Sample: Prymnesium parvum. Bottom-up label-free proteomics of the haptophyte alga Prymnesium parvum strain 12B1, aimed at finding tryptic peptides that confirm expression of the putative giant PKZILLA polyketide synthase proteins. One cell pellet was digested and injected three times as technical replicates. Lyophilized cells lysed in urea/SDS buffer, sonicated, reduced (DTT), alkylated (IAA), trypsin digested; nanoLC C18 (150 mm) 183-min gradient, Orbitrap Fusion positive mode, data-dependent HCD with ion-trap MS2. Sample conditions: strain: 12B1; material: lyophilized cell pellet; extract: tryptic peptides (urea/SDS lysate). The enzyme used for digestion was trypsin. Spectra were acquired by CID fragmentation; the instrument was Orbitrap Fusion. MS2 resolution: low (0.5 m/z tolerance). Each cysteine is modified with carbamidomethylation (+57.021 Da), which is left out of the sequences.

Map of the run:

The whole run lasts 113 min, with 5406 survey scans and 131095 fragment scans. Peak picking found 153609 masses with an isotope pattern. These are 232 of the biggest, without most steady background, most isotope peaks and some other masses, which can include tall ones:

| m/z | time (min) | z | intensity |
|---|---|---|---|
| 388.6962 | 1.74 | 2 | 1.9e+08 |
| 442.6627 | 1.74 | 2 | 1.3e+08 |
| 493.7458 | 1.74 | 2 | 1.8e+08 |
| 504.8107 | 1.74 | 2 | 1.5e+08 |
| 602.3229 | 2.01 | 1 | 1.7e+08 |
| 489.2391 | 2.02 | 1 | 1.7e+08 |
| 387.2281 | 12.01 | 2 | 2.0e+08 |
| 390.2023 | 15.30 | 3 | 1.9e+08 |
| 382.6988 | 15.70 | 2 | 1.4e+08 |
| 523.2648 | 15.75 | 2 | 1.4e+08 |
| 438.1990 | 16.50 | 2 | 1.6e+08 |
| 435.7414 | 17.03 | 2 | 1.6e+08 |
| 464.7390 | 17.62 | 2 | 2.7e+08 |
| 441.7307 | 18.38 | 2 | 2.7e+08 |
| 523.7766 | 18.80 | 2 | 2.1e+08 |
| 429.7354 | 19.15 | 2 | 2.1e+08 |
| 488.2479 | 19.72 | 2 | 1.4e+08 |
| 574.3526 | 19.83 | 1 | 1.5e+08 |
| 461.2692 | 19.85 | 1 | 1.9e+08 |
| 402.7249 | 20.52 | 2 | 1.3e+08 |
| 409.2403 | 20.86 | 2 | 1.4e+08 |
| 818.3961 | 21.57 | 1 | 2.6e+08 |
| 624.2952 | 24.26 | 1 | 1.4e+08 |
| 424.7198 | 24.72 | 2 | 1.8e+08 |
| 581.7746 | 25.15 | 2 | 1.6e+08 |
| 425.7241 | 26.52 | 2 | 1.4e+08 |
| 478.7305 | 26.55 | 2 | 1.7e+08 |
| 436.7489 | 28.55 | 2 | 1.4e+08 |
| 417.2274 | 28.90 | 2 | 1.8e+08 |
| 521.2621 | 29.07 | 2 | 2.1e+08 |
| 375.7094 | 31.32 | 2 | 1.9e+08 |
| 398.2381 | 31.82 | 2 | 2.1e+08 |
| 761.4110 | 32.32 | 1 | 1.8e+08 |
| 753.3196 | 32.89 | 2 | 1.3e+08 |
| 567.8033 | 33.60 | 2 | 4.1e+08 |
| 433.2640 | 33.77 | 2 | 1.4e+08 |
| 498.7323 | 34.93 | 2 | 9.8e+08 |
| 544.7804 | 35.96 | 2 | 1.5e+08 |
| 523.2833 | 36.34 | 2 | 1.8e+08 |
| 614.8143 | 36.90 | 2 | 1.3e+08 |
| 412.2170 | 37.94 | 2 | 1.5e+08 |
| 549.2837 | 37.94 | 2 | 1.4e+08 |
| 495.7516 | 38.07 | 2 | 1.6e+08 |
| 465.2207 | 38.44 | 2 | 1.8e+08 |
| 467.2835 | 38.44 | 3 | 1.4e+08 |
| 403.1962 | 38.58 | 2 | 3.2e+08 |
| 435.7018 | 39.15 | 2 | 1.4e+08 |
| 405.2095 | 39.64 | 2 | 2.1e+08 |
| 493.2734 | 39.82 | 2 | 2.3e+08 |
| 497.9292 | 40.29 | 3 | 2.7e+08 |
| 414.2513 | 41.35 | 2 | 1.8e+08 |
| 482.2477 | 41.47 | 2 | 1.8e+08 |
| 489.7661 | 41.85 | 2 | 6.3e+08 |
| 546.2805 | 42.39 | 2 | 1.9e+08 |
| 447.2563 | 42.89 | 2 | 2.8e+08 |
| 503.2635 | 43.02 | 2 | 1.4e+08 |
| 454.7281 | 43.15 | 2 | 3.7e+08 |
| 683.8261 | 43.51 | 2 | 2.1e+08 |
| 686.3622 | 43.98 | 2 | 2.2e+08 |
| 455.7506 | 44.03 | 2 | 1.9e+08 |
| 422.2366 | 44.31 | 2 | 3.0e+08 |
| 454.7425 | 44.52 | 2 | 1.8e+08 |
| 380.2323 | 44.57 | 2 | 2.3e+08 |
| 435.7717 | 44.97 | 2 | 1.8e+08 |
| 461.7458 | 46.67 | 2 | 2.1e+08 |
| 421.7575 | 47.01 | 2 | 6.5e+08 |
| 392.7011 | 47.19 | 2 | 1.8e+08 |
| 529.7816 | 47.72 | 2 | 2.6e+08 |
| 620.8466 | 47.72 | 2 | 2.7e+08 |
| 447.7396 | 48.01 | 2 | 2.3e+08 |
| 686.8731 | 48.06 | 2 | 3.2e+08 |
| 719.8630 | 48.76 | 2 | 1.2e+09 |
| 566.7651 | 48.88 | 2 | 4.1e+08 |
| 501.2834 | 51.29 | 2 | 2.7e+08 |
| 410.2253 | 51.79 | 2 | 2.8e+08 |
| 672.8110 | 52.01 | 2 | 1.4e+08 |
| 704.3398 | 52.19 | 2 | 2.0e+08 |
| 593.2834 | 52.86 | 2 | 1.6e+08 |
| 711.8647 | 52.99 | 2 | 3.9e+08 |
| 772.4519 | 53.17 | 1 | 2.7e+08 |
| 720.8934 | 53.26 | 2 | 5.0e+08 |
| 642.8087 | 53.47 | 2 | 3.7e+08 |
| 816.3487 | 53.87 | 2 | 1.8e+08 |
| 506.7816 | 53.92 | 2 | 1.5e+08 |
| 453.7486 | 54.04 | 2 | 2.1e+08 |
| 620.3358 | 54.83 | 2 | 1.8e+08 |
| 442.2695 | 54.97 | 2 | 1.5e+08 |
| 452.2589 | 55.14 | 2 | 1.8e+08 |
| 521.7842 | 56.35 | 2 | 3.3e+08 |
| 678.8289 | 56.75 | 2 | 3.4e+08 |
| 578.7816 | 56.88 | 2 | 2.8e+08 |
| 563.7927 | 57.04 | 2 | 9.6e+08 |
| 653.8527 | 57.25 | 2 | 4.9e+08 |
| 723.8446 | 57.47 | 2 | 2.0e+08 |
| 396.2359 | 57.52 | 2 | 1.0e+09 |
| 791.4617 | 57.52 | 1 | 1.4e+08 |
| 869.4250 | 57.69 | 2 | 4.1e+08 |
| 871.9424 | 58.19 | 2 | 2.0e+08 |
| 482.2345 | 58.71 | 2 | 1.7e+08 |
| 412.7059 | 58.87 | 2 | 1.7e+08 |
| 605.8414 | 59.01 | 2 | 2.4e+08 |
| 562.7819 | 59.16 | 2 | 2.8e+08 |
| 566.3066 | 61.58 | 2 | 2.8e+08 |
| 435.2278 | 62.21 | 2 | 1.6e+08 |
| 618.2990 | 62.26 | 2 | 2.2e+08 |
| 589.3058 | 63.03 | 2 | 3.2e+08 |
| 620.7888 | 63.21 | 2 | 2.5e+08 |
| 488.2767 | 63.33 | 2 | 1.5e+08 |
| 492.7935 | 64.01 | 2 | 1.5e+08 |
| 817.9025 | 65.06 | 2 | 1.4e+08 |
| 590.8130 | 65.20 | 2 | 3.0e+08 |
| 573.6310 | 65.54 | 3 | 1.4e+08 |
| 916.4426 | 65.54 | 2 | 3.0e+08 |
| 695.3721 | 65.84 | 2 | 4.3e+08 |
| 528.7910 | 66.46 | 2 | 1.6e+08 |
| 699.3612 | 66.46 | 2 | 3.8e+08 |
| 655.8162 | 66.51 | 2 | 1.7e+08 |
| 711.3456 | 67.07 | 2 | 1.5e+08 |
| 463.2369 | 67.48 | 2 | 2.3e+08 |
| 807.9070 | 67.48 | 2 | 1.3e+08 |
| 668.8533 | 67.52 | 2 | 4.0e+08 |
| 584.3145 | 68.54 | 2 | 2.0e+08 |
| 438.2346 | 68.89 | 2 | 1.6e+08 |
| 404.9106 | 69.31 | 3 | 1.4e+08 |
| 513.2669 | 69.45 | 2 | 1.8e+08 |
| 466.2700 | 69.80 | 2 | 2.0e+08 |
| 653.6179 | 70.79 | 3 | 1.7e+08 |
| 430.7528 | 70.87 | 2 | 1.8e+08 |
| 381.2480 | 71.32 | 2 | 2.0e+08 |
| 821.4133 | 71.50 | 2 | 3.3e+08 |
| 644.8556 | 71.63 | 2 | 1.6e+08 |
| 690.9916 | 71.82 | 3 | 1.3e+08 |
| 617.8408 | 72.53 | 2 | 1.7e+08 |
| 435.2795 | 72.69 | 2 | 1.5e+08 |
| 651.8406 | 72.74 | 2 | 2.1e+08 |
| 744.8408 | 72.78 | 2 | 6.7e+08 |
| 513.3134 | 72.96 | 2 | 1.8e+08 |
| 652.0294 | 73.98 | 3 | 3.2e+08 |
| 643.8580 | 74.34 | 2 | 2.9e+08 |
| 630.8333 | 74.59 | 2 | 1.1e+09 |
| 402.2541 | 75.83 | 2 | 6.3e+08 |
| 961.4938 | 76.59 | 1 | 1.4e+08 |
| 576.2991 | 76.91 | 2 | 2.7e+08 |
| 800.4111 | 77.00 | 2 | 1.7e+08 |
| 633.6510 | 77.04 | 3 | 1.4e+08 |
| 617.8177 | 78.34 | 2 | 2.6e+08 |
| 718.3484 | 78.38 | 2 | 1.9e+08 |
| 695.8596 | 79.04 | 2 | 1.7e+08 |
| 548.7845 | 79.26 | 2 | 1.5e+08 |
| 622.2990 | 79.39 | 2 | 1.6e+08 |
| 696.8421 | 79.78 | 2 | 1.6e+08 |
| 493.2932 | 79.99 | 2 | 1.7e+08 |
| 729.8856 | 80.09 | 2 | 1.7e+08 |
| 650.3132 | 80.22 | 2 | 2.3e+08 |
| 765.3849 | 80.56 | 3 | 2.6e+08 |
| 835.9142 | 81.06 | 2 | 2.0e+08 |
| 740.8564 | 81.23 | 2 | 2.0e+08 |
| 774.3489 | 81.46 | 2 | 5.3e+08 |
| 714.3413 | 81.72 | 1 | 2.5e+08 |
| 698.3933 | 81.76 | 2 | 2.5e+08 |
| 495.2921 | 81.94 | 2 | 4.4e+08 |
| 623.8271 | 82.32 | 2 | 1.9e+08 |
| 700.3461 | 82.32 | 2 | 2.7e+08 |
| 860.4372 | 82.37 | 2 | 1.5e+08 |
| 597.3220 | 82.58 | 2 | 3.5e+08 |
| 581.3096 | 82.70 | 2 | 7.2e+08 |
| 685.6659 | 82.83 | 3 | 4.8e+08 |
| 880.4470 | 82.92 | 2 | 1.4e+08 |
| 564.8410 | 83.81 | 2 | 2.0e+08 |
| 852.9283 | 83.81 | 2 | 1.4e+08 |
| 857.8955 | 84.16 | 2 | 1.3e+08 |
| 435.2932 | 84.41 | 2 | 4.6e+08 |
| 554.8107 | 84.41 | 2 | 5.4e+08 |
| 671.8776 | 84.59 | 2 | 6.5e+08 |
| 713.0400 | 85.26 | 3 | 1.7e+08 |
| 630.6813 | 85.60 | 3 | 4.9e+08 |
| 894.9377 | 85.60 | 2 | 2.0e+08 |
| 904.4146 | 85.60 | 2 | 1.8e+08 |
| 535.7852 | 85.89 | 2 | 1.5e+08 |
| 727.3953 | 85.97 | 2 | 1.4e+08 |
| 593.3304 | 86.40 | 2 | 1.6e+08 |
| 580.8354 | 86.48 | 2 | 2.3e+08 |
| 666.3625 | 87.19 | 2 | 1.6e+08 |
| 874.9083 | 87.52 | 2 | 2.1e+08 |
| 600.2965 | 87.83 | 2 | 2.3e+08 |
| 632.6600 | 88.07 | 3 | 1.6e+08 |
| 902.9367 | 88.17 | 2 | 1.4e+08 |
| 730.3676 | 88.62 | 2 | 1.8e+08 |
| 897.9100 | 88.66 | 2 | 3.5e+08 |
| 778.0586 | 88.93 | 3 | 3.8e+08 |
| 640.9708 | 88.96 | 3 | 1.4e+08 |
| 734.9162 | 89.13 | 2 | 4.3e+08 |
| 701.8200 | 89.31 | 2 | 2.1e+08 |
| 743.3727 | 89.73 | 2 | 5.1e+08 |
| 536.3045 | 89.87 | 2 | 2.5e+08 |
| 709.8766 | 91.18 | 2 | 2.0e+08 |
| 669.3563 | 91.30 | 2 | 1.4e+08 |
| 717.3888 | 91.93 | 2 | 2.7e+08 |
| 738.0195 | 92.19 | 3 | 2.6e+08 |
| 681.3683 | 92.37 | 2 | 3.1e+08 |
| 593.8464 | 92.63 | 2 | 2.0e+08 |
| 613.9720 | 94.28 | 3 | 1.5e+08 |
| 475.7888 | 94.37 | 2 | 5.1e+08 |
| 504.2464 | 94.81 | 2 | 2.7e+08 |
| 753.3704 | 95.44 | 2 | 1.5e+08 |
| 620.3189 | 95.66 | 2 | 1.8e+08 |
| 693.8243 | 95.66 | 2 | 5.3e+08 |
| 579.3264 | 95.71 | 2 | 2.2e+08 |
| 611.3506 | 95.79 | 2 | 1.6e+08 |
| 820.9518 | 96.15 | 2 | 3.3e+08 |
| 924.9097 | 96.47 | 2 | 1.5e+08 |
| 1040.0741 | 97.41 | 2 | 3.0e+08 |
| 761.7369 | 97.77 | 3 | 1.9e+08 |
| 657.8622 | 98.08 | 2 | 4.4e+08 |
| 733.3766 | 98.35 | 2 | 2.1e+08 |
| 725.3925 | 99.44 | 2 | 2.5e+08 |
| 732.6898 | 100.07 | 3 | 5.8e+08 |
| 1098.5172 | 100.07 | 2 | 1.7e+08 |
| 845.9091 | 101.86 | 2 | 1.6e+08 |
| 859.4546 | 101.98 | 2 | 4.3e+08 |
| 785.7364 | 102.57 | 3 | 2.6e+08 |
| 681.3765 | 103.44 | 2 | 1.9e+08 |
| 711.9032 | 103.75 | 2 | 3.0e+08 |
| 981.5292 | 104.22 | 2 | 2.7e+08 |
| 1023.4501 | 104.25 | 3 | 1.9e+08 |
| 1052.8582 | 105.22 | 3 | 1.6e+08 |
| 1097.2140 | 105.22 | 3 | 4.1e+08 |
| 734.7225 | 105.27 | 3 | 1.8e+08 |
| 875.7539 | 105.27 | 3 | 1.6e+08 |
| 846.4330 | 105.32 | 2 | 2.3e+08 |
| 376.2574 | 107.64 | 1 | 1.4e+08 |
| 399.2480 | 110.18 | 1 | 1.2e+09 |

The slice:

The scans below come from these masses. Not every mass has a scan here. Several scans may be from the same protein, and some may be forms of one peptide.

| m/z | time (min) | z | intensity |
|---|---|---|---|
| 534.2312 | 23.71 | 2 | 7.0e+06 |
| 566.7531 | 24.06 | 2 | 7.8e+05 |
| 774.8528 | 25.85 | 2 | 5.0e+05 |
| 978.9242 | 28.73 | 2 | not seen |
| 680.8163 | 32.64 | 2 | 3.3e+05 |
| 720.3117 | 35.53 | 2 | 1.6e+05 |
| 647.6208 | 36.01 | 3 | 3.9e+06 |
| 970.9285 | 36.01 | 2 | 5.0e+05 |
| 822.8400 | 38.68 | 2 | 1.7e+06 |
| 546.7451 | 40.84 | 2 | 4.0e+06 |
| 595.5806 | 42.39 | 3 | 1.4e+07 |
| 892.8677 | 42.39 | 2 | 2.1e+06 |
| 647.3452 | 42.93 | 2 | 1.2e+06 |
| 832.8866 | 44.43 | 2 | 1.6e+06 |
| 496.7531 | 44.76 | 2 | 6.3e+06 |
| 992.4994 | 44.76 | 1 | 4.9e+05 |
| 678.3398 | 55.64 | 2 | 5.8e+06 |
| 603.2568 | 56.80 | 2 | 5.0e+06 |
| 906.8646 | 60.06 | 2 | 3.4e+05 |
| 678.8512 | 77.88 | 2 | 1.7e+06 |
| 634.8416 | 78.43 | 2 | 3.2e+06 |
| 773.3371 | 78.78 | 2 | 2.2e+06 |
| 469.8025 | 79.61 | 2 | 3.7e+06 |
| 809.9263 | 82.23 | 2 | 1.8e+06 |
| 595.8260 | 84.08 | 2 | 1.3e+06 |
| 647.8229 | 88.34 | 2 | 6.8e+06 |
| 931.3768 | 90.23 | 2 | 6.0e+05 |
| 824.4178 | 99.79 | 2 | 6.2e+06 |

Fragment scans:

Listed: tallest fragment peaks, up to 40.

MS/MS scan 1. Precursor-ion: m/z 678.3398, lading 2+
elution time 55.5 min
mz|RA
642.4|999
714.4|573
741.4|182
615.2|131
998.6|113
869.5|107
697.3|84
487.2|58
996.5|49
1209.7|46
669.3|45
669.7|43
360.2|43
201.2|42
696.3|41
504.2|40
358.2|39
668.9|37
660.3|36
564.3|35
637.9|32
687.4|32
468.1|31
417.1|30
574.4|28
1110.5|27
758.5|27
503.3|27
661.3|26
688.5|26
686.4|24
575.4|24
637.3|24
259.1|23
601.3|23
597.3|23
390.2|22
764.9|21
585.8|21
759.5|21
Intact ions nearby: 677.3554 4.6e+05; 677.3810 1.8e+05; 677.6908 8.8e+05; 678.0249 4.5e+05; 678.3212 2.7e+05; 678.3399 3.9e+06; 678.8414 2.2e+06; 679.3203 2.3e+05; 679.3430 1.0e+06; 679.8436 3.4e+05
Identified fragments:
m/z 201.2: a2
m/z 358.2: b3
m/z 360.2: y3
m/z 487.2: b4
m/z 564.3: y10++
m/z 597.3: b5-H2O
m/z 615.2: b5
m/z 642.4: y6
m/z 669.3: parent-H2O++
m/z 686.4: a6
m/z 696.3: b6-H2O
m/z 697.3: b6-NH3
m/z 714.4: b6
m/z 741.4: y7
m/z 869.5: y8
m/z 996.5: b9
m/z 998.6: y9
m/z 1209.7: b11
Candidates, best first:
1. DLEEQVPNANVK, probability 99%
Protein: cellulose 1,4-beta-cellobiosidase (non-reducing end) (AB1Y20_002303, A0AB34JAQ8)

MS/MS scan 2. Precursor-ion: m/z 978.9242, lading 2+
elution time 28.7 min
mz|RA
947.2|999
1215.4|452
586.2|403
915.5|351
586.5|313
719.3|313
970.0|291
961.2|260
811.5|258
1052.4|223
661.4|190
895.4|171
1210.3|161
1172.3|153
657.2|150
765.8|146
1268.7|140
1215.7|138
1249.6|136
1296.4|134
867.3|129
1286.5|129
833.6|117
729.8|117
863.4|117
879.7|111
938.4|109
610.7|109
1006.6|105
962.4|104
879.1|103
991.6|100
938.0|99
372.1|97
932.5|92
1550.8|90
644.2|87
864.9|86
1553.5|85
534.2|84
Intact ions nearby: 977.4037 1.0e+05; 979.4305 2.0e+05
Identified fragments:
m/z 644.2: y5-NH3 or y11++
m/z 661.4: y5
m/z 811.5: y14++
m/z 879.1: b8
m/z 938.4: a9
m/z 970.0: parent-H2O++
m/z 991.6: y8
m/z 1215.4: y10
m/z 1286.5: y11
m/z 1296.4: b12
m/z 1550.8: y13
m/z 1553.5: b14
Candidates, best first:
1. M[+15.9949]STAYTAHSCAVQEQTR, probability 99%
Protein: cellulose 1,4-beta-cellobiosidase (non-reducing end) (AB1Y20_002303, A0AB34JAQ8)

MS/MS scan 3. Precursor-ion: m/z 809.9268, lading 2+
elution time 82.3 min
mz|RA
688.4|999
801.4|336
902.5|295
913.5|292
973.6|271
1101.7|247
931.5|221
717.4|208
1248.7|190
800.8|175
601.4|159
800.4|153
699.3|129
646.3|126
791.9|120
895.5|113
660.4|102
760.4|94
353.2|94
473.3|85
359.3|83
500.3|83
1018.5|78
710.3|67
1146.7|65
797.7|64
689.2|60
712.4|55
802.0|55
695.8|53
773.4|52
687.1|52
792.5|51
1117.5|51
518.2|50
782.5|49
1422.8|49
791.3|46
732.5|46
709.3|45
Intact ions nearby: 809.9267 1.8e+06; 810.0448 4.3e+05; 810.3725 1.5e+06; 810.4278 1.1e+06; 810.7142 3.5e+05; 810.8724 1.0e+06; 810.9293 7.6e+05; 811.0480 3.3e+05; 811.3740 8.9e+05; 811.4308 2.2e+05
Identified fragments:
m/z 353.2: b4-H2O
m/z 359.3: y3
m/z 473.3: y4
m/z 500.3: b5-H2O
m/z 518.2: b5
m/z 601.4: y5
m/z 646.3: b6
m/z 660.4: y12++
m/z 687.1: y13-H2O++
m/z 688.4: y6
m/z 689.2: y6 M+1
m/z 695.8: y13++
m/z 699.3: b7-H2O
m/z 717.4: b7
m/z 800.4: b8-H2O
m/z 800.8: parent-H2O++
m/z 902.5: y8
m/z 913.5: b9-H2O
m/z 931.5: b9
m/z 973.6: y9
m/z 1018.5: b10
m/z 1101.7: y10
m/z 1146.7: b11
m/z 1248.7: y11
Candidates, best first:
1. EVAAFQATISQNALR, probability 99%
Protein: TATA-binding protein interacting (TIP20) domain-containing protein (AB1Y20_016673, A0AB34IEE8)

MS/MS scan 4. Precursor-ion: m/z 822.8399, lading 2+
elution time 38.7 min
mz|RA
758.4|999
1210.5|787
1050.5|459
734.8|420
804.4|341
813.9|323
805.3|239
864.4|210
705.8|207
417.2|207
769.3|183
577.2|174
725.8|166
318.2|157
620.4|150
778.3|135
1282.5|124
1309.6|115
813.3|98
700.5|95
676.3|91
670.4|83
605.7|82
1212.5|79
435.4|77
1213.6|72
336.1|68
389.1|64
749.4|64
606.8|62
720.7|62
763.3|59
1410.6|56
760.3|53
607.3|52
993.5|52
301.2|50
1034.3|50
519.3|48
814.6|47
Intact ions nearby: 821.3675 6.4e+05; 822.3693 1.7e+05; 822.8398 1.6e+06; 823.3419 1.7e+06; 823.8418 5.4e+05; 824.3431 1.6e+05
Identified fragments:
m/z 318.2: b3-H2O
m/z 336.1: b3
m/z 417.2: b4-H2O
m/z 435.4: b4
m/z 519.3: y5
m/z 577.2: b5-H2O
m/z 605.7: y11++
m/z 620.4: y6
m/z 670.4: b12++
m/z 705.8: y13++
m/z 725.8: b13-H2O++
m/z 734.8: b13++
m/z 749.4: y7
m/z 763.3: b7-H2O
m/z 769.3: b14-H2O++
m/z 778.3: b14++
m/z 813.9: parent-H2O++
m/z 864.4: y8
m/z 993.5: y9
m/z 1050.5: y10
m/z 1210.5: y11
m/z 1282.5: b11
m/z 1309.6: y12
m/z 1410.6: y13
Candidates, best first:
1. YATVCGEDETRGESA, probability 99%
Protein: TATA-binding protein interacting (TIP20) domain-containing protein (AB1Y20_016673, A0AB34IEE8)

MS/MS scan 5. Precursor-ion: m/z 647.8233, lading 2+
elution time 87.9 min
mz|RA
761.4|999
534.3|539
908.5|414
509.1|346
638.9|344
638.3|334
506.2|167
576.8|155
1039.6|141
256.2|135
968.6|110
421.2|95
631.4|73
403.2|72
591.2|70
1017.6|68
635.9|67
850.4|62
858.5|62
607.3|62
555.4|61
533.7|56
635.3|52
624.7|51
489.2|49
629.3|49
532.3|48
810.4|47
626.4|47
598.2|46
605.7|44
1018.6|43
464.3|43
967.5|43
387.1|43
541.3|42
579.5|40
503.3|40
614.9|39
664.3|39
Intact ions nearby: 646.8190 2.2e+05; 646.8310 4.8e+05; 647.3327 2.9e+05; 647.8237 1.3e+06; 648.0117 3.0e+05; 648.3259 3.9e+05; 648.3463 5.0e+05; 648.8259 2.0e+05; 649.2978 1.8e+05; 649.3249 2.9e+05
Identified fragments:
m/z 256.2: b3
m/z 464.3: y4
m/z 506.2: a5
m/z 534.3: b5
m/z 576.8: y10++
m/z 631.4: b6
m/z 638.9: parent-H2O++
m/z 664.3: y6
m/z 761.4: y7
m/z 908.5: y8
m/z 1039.6: y9
Candidates, best first:
1. AAIMFPSLDSSR, probability 99%
Protein: ATP receptor (AB1Y20_004794, A0AB34J0A5)

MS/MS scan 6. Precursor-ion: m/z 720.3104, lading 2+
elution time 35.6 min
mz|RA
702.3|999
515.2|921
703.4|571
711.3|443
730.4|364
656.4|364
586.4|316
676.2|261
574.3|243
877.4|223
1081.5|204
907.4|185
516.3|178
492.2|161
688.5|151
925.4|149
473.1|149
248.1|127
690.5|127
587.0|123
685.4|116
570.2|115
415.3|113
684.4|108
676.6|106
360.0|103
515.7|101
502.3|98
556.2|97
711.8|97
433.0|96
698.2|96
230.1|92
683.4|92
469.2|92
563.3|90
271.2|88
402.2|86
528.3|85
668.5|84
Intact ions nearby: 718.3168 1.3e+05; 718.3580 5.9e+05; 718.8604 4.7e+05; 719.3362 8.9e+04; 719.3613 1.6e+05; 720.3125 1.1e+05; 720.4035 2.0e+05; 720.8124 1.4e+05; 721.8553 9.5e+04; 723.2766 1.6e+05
Identified fragments:
m/z 230.1: b3
m/z 515.2: y4
m/z 563.3: b6
m/z 586.4: y5
m/z 711.3: parent-H2O++
m/z 730.4: y7
m/z 877.4: y8
m/z 907.4: b10-H2O
m/z 925.4: b10
m/z 1081.5: y10
Candidates, best first:
1. TGAEGFM[+15.9949]GSAPQDR, probability 90%
Protein: Ketoreductase domain-containing protein (AB1Y20_021256, A0AB34JL11)

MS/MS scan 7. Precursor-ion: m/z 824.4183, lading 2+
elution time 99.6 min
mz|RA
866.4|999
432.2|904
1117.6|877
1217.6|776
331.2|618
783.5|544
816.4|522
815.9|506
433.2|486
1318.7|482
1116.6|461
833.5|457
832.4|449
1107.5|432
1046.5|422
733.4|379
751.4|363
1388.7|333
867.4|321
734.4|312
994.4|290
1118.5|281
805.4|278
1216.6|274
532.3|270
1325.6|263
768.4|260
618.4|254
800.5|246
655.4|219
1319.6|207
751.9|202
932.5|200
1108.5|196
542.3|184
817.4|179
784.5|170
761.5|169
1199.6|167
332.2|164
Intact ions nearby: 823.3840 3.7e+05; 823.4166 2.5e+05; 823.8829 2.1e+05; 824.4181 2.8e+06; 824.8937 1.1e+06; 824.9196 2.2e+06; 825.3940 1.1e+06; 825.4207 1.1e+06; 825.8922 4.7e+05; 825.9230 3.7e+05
Identified fragments:
m/z 331.2: y3
m/z 432.2: y4
m/z 532.3: b5
m/z 618.4: y5
m/z 733.4: y6
m/z 816.4: b8
m/z 817.4: b8 M+1
m/z 832.4: y7
m/z 1116.6: y10
m/z 1199.6: b11-NH3
m/z 1216.6: b11
Candidates, best first:
1. FIDGVANVVDWTPSK, probability 99%
Protein: cellulose 1,4-beta-cellobiosidase (non-reducing end) (AB1Y20_002303, A0AB34JAQ8)

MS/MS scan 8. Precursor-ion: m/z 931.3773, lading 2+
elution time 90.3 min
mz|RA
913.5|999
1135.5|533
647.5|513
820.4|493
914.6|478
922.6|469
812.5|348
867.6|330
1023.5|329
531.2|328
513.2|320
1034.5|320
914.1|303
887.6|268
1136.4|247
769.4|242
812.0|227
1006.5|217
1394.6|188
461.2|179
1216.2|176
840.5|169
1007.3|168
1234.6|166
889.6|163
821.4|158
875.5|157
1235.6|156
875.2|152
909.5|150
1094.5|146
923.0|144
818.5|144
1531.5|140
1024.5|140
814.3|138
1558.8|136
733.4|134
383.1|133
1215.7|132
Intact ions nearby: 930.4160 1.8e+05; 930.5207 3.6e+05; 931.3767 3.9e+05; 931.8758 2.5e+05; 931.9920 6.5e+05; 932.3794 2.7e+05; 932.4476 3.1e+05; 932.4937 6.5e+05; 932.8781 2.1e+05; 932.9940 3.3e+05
Identified fragments:
m/z 461.2: y4
m/z 647.5: y5
m/z 812.5: y13-H2O++
m/z 875.5: y7
m/z 922.6: parent-H2O++
m/z 1006.5: y8
m/z 1135.5: y9
m/z 1136.4: y9 M+1
m/z 1234.6: y10
m/z 1235.6: y10 M+1
m/z 1394.6: y11
Candidates, best first:
1. YGSCCVEMDIWEANK, probability 99%
Protein: cellulose 1,4-beta-cellobiosidase (non-reducing end) (AB1Y20_002303, A0AB34JAQ8)

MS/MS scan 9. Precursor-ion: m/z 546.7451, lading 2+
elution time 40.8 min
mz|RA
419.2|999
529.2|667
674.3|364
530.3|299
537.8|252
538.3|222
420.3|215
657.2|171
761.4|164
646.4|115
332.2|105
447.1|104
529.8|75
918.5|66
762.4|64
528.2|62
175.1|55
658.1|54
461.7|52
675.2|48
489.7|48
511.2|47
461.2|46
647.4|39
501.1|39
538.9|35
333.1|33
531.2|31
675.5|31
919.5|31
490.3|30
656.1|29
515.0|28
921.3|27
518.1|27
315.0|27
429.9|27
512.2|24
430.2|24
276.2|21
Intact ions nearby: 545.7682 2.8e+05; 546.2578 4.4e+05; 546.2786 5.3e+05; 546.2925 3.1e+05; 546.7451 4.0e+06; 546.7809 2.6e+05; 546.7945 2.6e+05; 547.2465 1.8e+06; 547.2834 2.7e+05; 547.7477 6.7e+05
Identified fragments:
m/z 175.1: y1
m/z 315.0: b3-NH3
m/z 332.2: b3
m/z 419.2: y3
m/z 420.3: y3 M+1
m/z 430.2: b4-NH3
m/z 447.1: b4
m/z 461.2: y7++
m/z 489.7: y8++
m/z 528.2: b5-H2O
m/z 529.2: b5-NH3
m/z 537.8: parent-H2O++
m/z 646.4: y5
m/z 647.4: y5 M+1
m/z 657.2: b6-NH3
m/z 658.1: b6-NH3 M+1
m/z 674.3: b6
m/z 675.2: b6 M+1
m/z 761.4: y6
m/z 762.4: y6 M+1
m/z 918.5: b8
m/z 919.5: b8 M+1
Candidates, best first:
1. NGCDVQPFR, probability 99%
Protein: cellulose 1,4-beta-cellobiosidase (non-reducing end) (AB1Y20_002303, A0AB34JAQ8)

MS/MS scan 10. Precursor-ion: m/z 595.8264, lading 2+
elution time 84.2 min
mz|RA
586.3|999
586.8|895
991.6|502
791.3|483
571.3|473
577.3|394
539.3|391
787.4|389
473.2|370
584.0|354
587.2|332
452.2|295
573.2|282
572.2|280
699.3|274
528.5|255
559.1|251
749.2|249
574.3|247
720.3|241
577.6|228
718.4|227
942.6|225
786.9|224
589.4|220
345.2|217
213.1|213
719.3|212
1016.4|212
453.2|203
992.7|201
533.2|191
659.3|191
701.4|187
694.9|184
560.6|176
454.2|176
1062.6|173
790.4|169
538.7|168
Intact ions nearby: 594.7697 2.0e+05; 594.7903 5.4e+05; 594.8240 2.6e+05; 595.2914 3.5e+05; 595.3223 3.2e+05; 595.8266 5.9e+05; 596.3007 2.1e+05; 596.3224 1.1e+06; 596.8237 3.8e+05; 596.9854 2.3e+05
Identified fragments:
m/z 345.2: y3 or b3-H2O
m/z 473.2: y4
m/z 586.3: y5
m/z 586.8: parent-H2O++
m/z 699.3: y6
m/z 701.4: b6-NH3
m/z 718.4: b6
m/z 942.6: y8
m/z 1016.4: b9
Candidates, best first:
1. FTNELLQGIR, probability 95%
Protein: ATP-dependent transporter ycf16 (AB1Y20_012267, A0AB34IQR4)

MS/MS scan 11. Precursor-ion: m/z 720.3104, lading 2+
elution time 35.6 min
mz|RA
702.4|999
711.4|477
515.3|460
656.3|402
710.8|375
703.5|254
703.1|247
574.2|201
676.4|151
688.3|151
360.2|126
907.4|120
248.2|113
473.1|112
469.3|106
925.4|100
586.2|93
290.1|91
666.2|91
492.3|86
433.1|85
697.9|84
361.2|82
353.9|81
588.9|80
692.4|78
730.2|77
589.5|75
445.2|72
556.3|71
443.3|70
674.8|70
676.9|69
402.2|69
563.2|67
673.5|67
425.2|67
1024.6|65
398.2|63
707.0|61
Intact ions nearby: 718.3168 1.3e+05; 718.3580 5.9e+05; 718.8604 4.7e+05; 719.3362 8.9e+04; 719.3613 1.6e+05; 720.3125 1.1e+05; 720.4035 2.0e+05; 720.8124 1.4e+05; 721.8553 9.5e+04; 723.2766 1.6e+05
Same precursor as scan 6 and at about the same time. The peaks in common include that scan's b6, b10, y4, y5 and y7.
Identified fragments:
m/z 290.1: y2
m/z 398.2: b5-H2O
m/z 515.3: y4
m/z 563.2: b6
m/z 586.2: y5
m/z 656.3: y6-NH3
m/z 673.5: y6
m/z 692.4: b7-H2O
m/z 711.4: parent-H2O++
m/z 730.2: y7
m/z 907.4: b10-H2O
m/z 925.4: b10
m/z 1024.6: y9
Candidates, best first:
1. TGAEGFM[+15.9949]GSAPQDR, probability 99%
Protein: Ketoreductase domain-containing protein (AB1Y20_021256, A0AB34JL11)

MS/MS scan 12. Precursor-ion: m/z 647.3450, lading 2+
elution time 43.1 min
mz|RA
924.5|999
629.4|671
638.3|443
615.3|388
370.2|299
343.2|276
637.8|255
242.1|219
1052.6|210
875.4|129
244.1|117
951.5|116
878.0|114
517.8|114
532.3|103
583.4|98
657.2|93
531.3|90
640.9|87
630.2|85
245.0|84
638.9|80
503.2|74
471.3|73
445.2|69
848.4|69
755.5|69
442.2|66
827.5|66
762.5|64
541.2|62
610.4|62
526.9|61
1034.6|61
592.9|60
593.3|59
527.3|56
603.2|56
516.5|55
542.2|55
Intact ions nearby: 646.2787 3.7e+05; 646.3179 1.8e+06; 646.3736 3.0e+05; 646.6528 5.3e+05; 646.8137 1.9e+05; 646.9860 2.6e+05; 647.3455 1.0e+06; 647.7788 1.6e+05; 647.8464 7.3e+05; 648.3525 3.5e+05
Identified fragments:
m/z 242.1: b2
m/z 343.2: y3
m/z 370.2: b3
m/z 471.3: y4
m/z 517.8: y10-H2O++
m/z 526.9: y10++
m/z 638.3: parent-H2O++
m/z 657.2: y6
m/z 827.5: y8
m/z 924.5: y9
m/z 951.5: b9
m/z 1034.6: y10-H2O
m/z 1052.6: y10
Candidates, best first:
1. LQQPGLDAQPAR, probability 99%
Protein: NUP160 middle TPR domain-containing protein (AB1Y20_005330, A0AB34J3Y9)

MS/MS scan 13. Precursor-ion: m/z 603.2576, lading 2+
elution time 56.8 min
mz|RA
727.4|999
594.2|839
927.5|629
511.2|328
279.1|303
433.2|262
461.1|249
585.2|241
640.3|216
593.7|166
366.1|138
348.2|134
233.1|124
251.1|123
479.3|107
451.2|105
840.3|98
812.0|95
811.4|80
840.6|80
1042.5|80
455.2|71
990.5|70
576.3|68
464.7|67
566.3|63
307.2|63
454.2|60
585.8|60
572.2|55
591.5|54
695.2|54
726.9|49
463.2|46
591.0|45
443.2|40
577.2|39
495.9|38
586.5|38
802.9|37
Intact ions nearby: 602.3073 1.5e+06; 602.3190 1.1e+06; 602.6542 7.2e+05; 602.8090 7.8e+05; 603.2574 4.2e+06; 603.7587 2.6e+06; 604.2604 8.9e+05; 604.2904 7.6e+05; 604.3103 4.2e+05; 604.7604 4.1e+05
Identified fragments:
m/z 251.1: a2
m/z 279.1: b2
m/z 307.2: y2
m/z 348.2: b3-H2O
m/z 366.1: b3
m/z 451.2: a4
m/z 454.2: y3
m/z 455.2: y8-H2O++
m/z 461.1: b4-H2O
m/z 479.3: b4
m/z 511.2: y4
m/z 566.3: b5
m/z 594.2: parent-H2O++
m/z 640.3: y5
m/z 695.2: b6
m/z 727.4: y6
m/z 840.3: y7
m/z 927.5: y8
m/z 1042.5: y9
Candidates, best first:
1. YDSISEGFCK, probability 99%
Protein: cellulose 1,4-beta-cellobiosidase (non-reducing end) (AB1Y20_002303, A0AB34JAQ8)

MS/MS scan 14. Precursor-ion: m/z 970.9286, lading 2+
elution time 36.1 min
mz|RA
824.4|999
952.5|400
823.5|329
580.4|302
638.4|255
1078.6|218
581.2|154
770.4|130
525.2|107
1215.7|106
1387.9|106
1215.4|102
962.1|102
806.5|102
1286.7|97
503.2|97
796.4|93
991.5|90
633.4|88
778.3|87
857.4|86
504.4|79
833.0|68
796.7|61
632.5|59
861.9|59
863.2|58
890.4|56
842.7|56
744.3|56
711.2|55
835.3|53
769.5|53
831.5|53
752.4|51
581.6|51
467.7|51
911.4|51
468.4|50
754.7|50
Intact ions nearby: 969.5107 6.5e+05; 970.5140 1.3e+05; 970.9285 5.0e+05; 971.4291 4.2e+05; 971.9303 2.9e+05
Compared with scan 2, the neutral mass is about 15.99 Da lighter. The peaks in common include scan 2's y8, y10 and y11. Moved by the same mass: that scan's b8 to 863.2.
Identified fragments:
m/z 638.4: b6-NH3
m/z 769.5: b14++
m/z 824.4: b15-H2O++
m/z 831.5: y7
m/z 861.9: y15++
m/z 863.2: b8
m/z 962.1: parent-H2O++
m/z 991.5: y8
m/z 1078.6: y9
m/z 1215.7: y10
m/z 1286.7: y11
m/z 1387.9: y12
Candidates, best first:
1. MSTAYTAHSCAVQEQTR, probability 99%
Protein: cellulose 1,4-beta-cellobiosidase (non-reducing end) (AB1Y20_002303, A0AB34JAQ8)

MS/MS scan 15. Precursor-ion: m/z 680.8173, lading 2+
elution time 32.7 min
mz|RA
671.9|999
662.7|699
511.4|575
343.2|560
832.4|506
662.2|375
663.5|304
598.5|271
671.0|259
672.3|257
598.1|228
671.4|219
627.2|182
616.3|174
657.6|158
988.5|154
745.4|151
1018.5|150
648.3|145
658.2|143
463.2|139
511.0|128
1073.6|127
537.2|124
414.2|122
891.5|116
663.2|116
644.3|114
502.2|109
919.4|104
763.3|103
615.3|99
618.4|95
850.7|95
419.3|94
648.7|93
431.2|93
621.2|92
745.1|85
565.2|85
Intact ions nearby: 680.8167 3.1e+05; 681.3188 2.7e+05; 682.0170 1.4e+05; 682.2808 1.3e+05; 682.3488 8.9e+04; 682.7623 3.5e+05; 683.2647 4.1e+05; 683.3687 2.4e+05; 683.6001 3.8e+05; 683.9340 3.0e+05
Identified fragments:
m/z 343.2: y3
m/z 414.2: y4
m/z 502.2: b5
m/z 511.4: y5
m/z 598.5: y6
m/z 658.2: b7-H2O
m/z 671.9: parent-H2O++
m/z 745.4: b8-H2O
m/z 763.3: b8
m/z 832.4: b9-H2O
m/z 988.5: y10
m/z 1018.5: b11
Candidates, best first:
1. [+42.0106]-ASTAESSSSPAPAR, probability 90%
Protein: GPN-loop GTPase (AB1Y20_016497, A0AB34IBS2)

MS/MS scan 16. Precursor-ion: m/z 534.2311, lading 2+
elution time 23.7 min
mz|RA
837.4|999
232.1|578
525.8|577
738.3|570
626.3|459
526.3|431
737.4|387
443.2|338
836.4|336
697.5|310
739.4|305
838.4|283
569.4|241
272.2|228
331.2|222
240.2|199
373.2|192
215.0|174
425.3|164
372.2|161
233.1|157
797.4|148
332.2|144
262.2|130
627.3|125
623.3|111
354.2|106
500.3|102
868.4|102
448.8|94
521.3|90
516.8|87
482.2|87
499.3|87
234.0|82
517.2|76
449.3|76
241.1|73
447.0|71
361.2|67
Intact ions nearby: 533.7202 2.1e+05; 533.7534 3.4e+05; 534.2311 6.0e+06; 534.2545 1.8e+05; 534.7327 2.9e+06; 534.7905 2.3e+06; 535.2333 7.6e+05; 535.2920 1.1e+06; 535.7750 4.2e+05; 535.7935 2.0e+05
Identified fragments:
m/z 232.1: b2
m/z 262.2: y2
m/z 331.2: b3
m/z 361.2: y3
m/z 521.3: y4
m/z 737.4: y6
m/z 836.4: y7
Candidates, best first:
1. ACVDTCVSR, probability 99%
Protein: cellulose 1,4-beta-cellobiosidase (non-reducing end) (AB1Y20_002303, A0AB34JAQ8)

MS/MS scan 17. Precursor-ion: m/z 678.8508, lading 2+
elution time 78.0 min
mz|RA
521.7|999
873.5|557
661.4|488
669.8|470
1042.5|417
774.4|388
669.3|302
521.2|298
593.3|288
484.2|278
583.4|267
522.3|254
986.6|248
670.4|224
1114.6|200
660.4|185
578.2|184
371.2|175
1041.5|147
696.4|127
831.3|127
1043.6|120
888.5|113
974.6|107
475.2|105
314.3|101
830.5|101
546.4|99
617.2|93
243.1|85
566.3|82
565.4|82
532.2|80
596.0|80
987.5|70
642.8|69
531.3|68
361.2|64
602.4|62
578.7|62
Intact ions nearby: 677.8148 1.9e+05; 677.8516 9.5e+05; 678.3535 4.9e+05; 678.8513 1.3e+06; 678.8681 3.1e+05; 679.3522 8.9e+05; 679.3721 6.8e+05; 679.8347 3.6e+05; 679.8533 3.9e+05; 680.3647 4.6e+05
Identified fragments:
m/z 243.1: b2
m/z 361.2: y2
m/z 371.2: b3
m/z 475.2: y3
m/z 484.2: b4
m/z 546.4: y4
m/z 565.4: b5-H2O
m/z 566.3: b5-NH3
m/z 583.4: b5
m/z 661.4: y5
m/z 669.8: parent-H2O++
m/z 696.4: b6
m/z 774.4: y6
m/z 873.5: y7
m/z 986.6: y8
m/z 987.5: y8 M+1
m/z 1114.6: y9
Candidates, best first:
1. NQQIVIDANWR, probability 99%
Protein: cellulose 1,4-beta-cellobiosidase (non-reducing end) (AB1Y20_002303, A0AB34JAQ8)

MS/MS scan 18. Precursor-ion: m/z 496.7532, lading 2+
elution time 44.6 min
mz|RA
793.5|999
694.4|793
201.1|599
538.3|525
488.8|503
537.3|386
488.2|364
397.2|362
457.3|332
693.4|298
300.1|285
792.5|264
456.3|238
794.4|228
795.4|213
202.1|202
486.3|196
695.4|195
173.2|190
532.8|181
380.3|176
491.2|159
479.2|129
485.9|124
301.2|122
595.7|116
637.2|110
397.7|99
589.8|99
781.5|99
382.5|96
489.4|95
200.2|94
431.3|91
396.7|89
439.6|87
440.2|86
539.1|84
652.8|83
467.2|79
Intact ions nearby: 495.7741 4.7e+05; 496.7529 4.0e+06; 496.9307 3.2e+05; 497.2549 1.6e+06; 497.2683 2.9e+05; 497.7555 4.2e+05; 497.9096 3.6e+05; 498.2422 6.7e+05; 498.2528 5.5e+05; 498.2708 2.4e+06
Identified fragments:
m/z 173.2: a2
m/z 201.1: b2
m/z 300.1: b3
m/z 397.2: y7++
m/z 456.3: b5
m/z 488.2: parent-H2O++
m/z 537.3: y4
m/z 693.4: y6
m/z 792.5: y7
Candidates, best first:
1. AEVGVFQDK, probability 90%
Protein: cellulose 1,4-beta-cellobiosidase (non-reducing end) (AB1Y20_002303, A0AB34JAQ8)

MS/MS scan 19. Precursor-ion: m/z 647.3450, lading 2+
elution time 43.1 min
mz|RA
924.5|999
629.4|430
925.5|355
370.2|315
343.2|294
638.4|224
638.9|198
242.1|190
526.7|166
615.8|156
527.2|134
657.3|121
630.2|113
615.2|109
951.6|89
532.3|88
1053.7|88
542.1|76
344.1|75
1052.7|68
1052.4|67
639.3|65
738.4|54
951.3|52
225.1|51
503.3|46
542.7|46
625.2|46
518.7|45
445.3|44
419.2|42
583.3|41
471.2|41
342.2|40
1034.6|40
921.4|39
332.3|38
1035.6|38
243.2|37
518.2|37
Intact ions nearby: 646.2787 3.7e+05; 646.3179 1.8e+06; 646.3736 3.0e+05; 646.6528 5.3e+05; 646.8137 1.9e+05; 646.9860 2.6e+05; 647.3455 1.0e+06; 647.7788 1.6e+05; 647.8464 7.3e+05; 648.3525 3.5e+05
The same precursor as scan 12 and at about the same time. Recurring here: that scan's b3, b9, y3, y4, y6, y9, y10 and y10++.
Identified fragments:
m/z 225.1: b2-NH3
m/z 242.1: b2
m/z 342.2: a3
m/z 343.2: y3
m/z 370.2: b3
m/z 471.2: y4
m/z 526.7: y10++
m/z 542.1: y5
m/z 638.4: parent-H2O++
m/z 657.3: y6
m/z 924.5: y9
m/z 925.5: y9 M+1
m/z 951.6: b9
m/z 1034.6: y10-H2O
m/z 1052.7: y10
Candidates, best first:
1. LQQPGLDAQPAR, probability 99%
Protein: NUP160 middle TPR domain-containing protein (AB1Y20_005330, A0AB34J3Y9)

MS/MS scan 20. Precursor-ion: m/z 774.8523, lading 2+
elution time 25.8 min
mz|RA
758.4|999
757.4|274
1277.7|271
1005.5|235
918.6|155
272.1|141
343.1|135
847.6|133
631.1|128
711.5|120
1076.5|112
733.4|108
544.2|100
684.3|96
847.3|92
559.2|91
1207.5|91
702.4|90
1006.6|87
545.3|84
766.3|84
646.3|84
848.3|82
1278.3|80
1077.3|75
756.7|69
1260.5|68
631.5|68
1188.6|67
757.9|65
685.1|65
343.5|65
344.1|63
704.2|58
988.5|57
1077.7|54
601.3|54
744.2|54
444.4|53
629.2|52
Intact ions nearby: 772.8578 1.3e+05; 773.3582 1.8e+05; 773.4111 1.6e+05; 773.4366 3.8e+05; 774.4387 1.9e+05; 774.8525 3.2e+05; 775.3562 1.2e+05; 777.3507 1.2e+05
Identified fragments:
m/z 272.1: y2
m/z 343.1: y3
m/z 544.2: b6
m/z 559.2: y5
m/z 629.2: y6-NH3
m/z 631.1: b7
m/z 646.3: y6
m/z 684.3: b8-H2O
m/z 702.4: b8
m/z 733.4: y7
m/z 847.3: y8
m/z 918.6: y9
m/z 988.5: y10-NH3
m/z 1005.5: y10
m/z 1006.6: y10 M+1
m/z 1076.5: y11
m/z 1188.6: b13-H2O
m/z 1207.5: y12
m/z 1277.7: b14
m/z 1278.3: y13
Candidates, best first:
1. AAQAMASANSSSEAPR, probability 99%
Protein: Uncharacterized protein (AB1Y20_011761, A0AB34IHF3)

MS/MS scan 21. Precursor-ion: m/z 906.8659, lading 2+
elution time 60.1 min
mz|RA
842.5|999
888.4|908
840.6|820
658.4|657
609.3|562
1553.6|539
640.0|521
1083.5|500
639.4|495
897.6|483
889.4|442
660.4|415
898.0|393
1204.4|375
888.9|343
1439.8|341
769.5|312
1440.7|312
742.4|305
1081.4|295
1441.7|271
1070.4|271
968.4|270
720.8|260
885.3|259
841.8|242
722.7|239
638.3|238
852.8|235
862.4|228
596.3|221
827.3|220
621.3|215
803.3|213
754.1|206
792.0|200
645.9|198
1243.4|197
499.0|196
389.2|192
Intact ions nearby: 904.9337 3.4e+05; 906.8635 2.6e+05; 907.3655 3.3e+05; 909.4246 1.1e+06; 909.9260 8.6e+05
Identified fragments:
m/z 389.2: b4-H2O
m/z 609.3: y5
m/z 769.5: y6
m/z 827.3: b7-H2O
m/z 898.0: parent-H2O++
m/z 968.4: y8
m/z 1083.5: y9
m/z 1204.4: b10
m/z 1243.4: y10
m/z 1553.6: b13
Candidates, best first:
1. [+27.9949]-YGTGYCDAQCPHDLK, probability 80%
2. anything else, probability 20%
Protein: cellulose 1,4-beta-cellobiosidase (non-reducing end) (AB1Y20_002303, A0AB34JAQ8), if the peptide is right

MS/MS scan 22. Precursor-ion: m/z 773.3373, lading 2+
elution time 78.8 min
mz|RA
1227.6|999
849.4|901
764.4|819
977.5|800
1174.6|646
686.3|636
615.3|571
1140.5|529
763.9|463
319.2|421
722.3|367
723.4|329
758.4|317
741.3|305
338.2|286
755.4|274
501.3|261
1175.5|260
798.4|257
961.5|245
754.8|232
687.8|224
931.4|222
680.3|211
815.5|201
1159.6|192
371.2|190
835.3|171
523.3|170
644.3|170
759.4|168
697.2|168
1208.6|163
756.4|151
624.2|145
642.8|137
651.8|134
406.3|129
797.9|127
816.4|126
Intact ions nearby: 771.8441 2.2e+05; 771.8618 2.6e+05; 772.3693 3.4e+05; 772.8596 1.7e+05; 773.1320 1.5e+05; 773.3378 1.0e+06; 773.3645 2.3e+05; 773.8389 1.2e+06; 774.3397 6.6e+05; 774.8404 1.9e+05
Identified fragments:
m/z 319.2: b3
m/z 338.2: y2
m/z 406.3: b4
m/z 501.3: y3
m/z 615.3: y4
m/z 680.3: b6-NH3
m/z 686.3: y5
m/z 687.8: y10++
m/z 697.2: b6
m/z 764.4: parent-H2O++
m/z 849.4: y6
m/z 931.4: b8
m/z 977.5: y7
m/z 1140.5: y8
m/z 1208.6: b10
m/z 1227.6: y9
Candidates, best first:
1. NGFSYQYANYYR, probability 99%
Protein: ATP receptor (AB1Y20_004794, A0AB34J0A5)

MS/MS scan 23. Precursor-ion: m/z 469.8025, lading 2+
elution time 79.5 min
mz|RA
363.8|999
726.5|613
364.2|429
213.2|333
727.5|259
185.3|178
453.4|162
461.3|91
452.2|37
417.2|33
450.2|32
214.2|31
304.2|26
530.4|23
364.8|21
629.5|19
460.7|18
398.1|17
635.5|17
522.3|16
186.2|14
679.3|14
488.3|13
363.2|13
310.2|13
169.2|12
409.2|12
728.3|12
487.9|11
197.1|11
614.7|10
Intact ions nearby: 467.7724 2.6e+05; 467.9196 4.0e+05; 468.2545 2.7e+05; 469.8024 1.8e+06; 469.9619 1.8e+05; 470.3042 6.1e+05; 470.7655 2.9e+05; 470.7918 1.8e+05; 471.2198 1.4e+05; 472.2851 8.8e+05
Identified fragments:
m/z 185.3: a2
m/z 213.2: b2
m/z 304.2: y2
m/z 363.8: y6++
m/z 417.2: y3
m/z 530.4: y4
m/z 635.5: b6
m/z 726.5: y6
m/z 727.5: y6 M+1
Candidates, best first:
1. VLPVLLER, probability 99%
Protein: TATA-binding protein interacting (TIP20) domain-containing protein (AB1Y20_016673, A0AB34IEE8)

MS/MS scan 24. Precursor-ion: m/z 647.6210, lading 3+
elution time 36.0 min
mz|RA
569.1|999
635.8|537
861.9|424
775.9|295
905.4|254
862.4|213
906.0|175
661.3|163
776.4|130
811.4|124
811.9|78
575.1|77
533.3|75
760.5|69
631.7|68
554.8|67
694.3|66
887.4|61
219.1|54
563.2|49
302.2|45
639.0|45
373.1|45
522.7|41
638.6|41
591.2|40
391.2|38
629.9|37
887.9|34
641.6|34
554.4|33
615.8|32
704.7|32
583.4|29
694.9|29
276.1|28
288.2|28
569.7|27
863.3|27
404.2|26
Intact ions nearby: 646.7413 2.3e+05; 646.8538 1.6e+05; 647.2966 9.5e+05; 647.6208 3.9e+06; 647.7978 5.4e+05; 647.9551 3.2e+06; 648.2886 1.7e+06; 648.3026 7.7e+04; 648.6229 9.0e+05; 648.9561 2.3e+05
Identified fragments:
m/z 219.1: b2
m/z 276.1: y2
m/z 302.2: b3-H2O
m/z 373.1: b4-H2O
m/z 391.2: b4
m/z 404.2: y3
m/z 533.3: y4
m/z 554.4: b5
m/z 569.1: y15-H2O+++
m/z 591.2: b11++
m/z 661.3: y5
m/z 694.3: y12++
m/z 775.9: y13++
m/z 811.4: y14++
m/z 861.9: y15++
m/z 905.4: y16++
Candidates, best first:
1. MSTAYTAHSCAVQEQTR, probability 99%
Protein: cellulose 1,4-beta-cellobiosidase (non-reducing end) (AB1Y20_002303, A0AB34JAQ8)

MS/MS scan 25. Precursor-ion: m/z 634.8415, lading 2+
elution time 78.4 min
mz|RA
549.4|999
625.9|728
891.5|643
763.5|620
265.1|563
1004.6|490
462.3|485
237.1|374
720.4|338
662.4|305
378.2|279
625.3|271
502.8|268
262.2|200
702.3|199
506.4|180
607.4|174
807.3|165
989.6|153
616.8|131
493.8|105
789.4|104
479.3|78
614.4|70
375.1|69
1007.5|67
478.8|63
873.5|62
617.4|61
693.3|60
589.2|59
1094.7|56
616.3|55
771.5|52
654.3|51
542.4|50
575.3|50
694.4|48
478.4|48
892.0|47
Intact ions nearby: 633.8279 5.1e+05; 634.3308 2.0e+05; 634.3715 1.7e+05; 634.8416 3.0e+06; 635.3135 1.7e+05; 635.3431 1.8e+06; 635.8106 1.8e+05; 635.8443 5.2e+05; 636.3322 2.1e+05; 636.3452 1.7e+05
Identified fragments:
m/z 237.1: a2
m/z 262.2: y2
m/z 265.1: b2
m/z 378.2: b3
m/z 462.3: y4
m/z 478.4: a4
m/z 493.8: y9-H2O++
m/z 502.8: y9++
m/z 506.4: b4
m/z 549.4: y5
m/z 589.2: b5-H2O
m/z 607.4: b5
m/z 625.9: parent-H2O++
m/z 662.4: y6
m/z 702.3: b6-H2O
m/z 720.4: b6
m/z 763.5: y7
m/z 789.4: b7-H2O
m/z 807.3: b7
m/z 873.5: y8-H2O
m/z 891.5: y8
m/z 989.6: b9-H2O
m/z 1004.6: y9
m/z 1007.5: b9
m/z 1094.7: b10
Candidates, best first:
1. TYIQTLSSISR, probability 99%
Protein: TATA-binding protein interacting (TIP20) domain-containing protein (AB1Y20_016673, A0AB34IEE8)

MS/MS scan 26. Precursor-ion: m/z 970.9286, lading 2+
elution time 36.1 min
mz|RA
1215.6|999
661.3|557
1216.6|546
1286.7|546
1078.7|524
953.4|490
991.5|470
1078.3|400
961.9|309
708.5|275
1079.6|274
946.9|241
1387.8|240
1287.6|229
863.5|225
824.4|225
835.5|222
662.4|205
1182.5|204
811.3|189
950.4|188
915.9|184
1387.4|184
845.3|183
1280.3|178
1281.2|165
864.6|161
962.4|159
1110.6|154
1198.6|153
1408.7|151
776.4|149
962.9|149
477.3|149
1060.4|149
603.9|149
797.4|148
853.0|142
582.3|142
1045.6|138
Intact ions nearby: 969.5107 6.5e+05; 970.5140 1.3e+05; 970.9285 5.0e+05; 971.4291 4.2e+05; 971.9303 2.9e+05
Same precursor as scan 14 and at about the same time. Recurring here: that scan's b8, y8, y9, y10, y11 and y12.
Identified fragments:
m/z 661.3: y5
m/z 662.4: y5 M+1
m/z 708.5: b7-H2O
m/z 845.3: b8-H2O
m/z 853.0: y15-H2O++
m/z 863.5: b8
m/z 864.6: b8 M+1
m/z 950.4: b9
m/z 961.9: parent-H2O++
m/z 991.5: y8
m/z 1060.4: y9-H2O
m/z 1078.7: y9
m/z 1079.6: y9 M+1
m/z 1110.6: b10
m/z 1215.6: y10
m/z 1216.6: y10 M+1
m/z 1286.7: y11
m/z 1287.6: y11 M+1
m/z 1387.8: y12
m/z 1408.7: b13
Candidates, best first:
1. MSTAYTAHSCAVQEQTR, probability 99%
Protein: cellulose 1,4-beta-cellobiosidase (non-reducing end) (AB1Y20_002303, A0AB34JAQ8)

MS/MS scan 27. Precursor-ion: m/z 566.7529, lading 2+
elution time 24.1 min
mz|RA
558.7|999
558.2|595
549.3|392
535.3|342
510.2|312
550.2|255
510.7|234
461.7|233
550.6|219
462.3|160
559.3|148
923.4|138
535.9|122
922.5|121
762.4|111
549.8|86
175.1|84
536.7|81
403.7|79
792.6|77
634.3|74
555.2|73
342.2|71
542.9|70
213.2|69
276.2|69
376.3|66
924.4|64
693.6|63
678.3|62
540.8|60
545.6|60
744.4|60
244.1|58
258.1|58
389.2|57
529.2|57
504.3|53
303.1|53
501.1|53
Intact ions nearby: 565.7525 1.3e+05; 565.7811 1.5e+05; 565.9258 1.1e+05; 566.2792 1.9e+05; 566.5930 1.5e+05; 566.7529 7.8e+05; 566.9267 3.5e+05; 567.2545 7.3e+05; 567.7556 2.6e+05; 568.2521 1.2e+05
Identified fragments:
m/z 175.1: y1
m/z 258.1: y2-H2O
m/z 276.2: y2
m/z 389.2: y3
m/z 461.7: y7++
m/z 504.3: y4
m/z 510.2: y8++
m/z 558.7: parent-NH3++
Candidates, best first:
1. NPCQEDITR, probability 99%
Protein: Uncharacterized protein (AB1Y20_001193, A0AB34KBU5)

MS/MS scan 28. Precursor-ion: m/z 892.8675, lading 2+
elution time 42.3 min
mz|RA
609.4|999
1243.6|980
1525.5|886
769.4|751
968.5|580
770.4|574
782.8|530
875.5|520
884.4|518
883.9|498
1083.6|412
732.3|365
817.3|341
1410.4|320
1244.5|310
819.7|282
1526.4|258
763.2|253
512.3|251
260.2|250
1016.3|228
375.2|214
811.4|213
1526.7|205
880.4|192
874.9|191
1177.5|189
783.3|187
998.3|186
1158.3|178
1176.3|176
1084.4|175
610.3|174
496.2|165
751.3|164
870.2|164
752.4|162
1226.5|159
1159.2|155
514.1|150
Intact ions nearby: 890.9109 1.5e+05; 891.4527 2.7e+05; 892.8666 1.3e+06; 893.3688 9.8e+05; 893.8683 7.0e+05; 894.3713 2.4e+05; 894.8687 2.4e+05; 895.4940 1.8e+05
Identified fragments:
m/z 260.2: y2
m/z 375.2: y3
m/z 512.3: y4
m/z 514.1: a5
m/z 609.4: y5
m/z 610.3: y5 M+1
m/z 732.3: y12++
m/z 751.3: y6-H2O
m/z 763.2: b13++
m/z 769.4: y6
m/z 782.8: y13++
m/z 811.4: y14++
m/z 817.3: b7
m/z 880.4: y7-NH3
m/z 883.9: parent-H2O++
m/z 968.5: y8
m/z 1016.3: b9
m/z 1083.6: y9
m/z 1084.4: y9 M+1
m/z 1158.3: b10-H2O
m/z 1159.2: b10-H2O M+1
m/z 1176.3: b10
m/z 1226.5: y10-NH3
m/z 1243.6: y10
m/z 1244.5: y10 M+1
m/z 1410.4: b12
m/z 1525.5: b13
m/z 1526.4: b13 M+1
Candidates, best first:
1. YGTGYCDAQCPHDLK, probability 99%
Protein: cellulose 1,4-beta-cellobiosidase (non-reducing end) (AB1Y20_002303, A0AB34JAQ8)

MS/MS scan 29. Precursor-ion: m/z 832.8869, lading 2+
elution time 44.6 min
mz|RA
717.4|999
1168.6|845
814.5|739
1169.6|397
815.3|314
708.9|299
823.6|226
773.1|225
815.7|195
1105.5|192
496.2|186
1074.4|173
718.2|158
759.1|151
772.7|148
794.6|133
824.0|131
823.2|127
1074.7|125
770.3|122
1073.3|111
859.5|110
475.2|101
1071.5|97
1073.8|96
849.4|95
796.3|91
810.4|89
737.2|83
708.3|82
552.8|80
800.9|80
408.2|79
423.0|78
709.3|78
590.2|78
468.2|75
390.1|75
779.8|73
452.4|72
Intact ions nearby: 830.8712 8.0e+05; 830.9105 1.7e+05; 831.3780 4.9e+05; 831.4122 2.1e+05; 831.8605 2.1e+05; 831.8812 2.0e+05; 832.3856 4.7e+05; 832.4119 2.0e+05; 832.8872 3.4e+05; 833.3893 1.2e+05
Identified fragments:
m/z 390.1: y3-H2O
m/z 408.2: y3
m/z 468.2: a4
m/z 496.2: b4
m/z 717.4: y12++
m/z 770.3: y6
m/z 823.6: parent-H2O++
m/z 1071.5: y9
m/z 1168.6: y10
m/z 1169.6: y10 M+1
Candidates, best first:
1. TEQHPSLTFSQCTK via the M+1 peak, probability 99%
Protein: cellulose 1,4-beta-cellobiosidase (non-reducing end) (AB1Y20_002303, A0AB34JAQ8)

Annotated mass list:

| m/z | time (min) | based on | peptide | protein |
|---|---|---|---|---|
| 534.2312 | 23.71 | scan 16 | ACVDTCVSR | cellulose 1,4-beta-cellobiosidase (non-reducing end) (A0AB34JAQ8) |
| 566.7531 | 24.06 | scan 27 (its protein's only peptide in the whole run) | NPCQEDITR | Uncharacterized protein (A0AB34KBU5) (rests on one peptide) |
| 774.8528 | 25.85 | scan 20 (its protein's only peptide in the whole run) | AAQAMASANSSSEAPR | Uncharacterized protein (A0AB34IHF3) (rests on one peptide) |
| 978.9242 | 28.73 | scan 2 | M[+15.9949]STAYTAHSCAVQEQTR | cellulose 1,4-beta-cellobiosidase (non-reducing end) (A0AB34JAQ8) |
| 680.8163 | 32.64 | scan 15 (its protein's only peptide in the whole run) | [+42.0106]-ASTAESSSSPAPAR | GPN-loop GTPase (A0AB34IBS2) (rests on one peptide) |
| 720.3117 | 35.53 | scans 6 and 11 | TGAEGFM[+15.9949]GSAPQDR | Ketoreductase domain-containing protein (A0AB34JL11) |
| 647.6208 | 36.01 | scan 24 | MSTAYTAHSCAVQEQTR | cellulose 1,4-beta-cellobiosidase (non-reducing end) (A0AB34JAQ8) |
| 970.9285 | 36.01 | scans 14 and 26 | MSTAYTAHSCAVQEQTR | cellulose 1,4-beta-cellobiosidase (non-reducing end) (A0AB34JAQ8) |
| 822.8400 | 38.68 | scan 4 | YATVCGEDETRGESA | TATA-binding protein interacting (TIP20) domain-containing protein (A0AB34IEE8) |
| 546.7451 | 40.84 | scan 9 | NGCDVQPFR | cellulose 1,4-beta-cellobiosidase (non-reducing end) (A0AB34JAQ8) |
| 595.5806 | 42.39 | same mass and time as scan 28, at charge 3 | YGTGYCDAQCPHDLK | cellulose 1,4-beta-cellobiosidase (non-reducing end) (A0AB34JAQ8) |
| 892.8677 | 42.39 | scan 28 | YGTGYCDAQCPHDLK | cellulose 1,4-beta-cellobiosidase (non-reducing end) (A0AB34JAQ8) |
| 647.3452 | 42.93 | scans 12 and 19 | LQQPGLDAQPAR | NUP160 middle TPR domain-containing protein (A0AB34J3Y9) |
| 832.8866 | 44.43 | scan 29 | TEQHPSLTFSQCTK via the M+1 peak | cellulose 1,4-beta-cellobiosidase (non-reducing end) (A0AB34JAQ8) |
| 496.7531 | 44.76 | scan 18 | AEVGVFQDK | cellulose 1,4-beta-cellobiosidase (non-reducing end) (A0AB34JAQ8) |
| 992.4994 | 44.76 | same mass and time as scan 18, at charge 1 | AEVGVFQDK | cellulose 1,4-beta-cellobiosidase (non-reducing end) (A0AB34JAQ8) |
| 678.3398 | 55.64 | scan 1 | DLEEQVPNANVK | cellulose 1,4-beta-cellobiosidase (non-reducing end) (A0AB34JAQ8) |
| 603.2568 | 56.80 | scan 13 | YDSISEGFCK | cellulose 1,4-beta-cellobiosidase (non-reducing end) (A0AB34JAQ8) |
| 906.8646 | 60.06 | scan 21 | [+27.9949]-YGTGYCDAQCPHDLK (uncertain) | cellulose 1,4-beta-cellobiosidase (non-reducing end) (A0AB34JAQ8), if the peptide is right |
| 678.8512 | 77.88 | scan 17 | NQQIVIDANWR | cellulose 1,4-beta-cellobiosidase (non-reducing end) (A0AB34JAQ8) |
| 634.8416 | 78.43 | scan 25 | TYIQTLSSISR | TATA-binding protein interacting (TIP20) domain-containing protein (A0AB34IEE8) |
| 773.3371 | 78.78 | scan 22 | NGFSYQYANYYR | ATP receptor (A0AB34J0A5) |
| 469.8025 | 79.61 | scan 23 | VLPVLLER | TATA-binding protein interacting (TIP20) domain-containing protein (A0AB34IEE8) |
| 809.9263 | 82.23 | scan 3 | EVAAFQATISQNALR | TATA-binding protein interacting (TIP20) domain-containing protein (A0AB34IEE8) |
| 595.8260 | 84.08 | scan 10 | FTNELLQGIR | ATP-dependent transporter ycf16 (A0AB34IQR4) |
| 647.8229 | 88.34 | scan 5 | AAIMFPSLDSSR | ATP receptor (A0AB34J0A5) |
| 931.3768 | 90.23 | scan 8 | YGSCCVEMDIWEANK | cellulose 1,4-beta-cellobiosidase (non-reducing end) (A0AB34JAQ8) |
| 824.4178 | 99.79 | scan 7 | FIDGVANVVDWTPSK | cellulose 1,4-beta-cellobiosidase (non-reducing end) (A0AB34JAQ8) |

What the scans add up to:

- Scans 1, 2, 7, 8, 9, 13, 14, 16, 17, 18, 24, 26, 28 and 29: 11 peptides of cellulose 1,4-beta-cellobiosidase (non-reducing end) (AB1Y20_002303, A0AB34JAQ8). These scans cover residues 24-37, 45-55, 186-215, 225-256, 277-285, 349-367, 431-442 and 495-503 of its 598 residues. Scan 21 may belong here too.
- Scans 3, 4, 23 and 25: 4 peptides of TATA-binding protein interacting (TIP20) domain-containing protein (AB1Y20_016673, A0AB34IEE8). These scans cover residues 227-237, 287-301, 610-617 and 1218-1232 of its 1232 residues.
- Scans 5 and 22: 2 peptides of ATP receptor (AB1Y20_004794, A0AB34J0A5). These scans cover residues 183-194 and 293-304 of its 413 residues.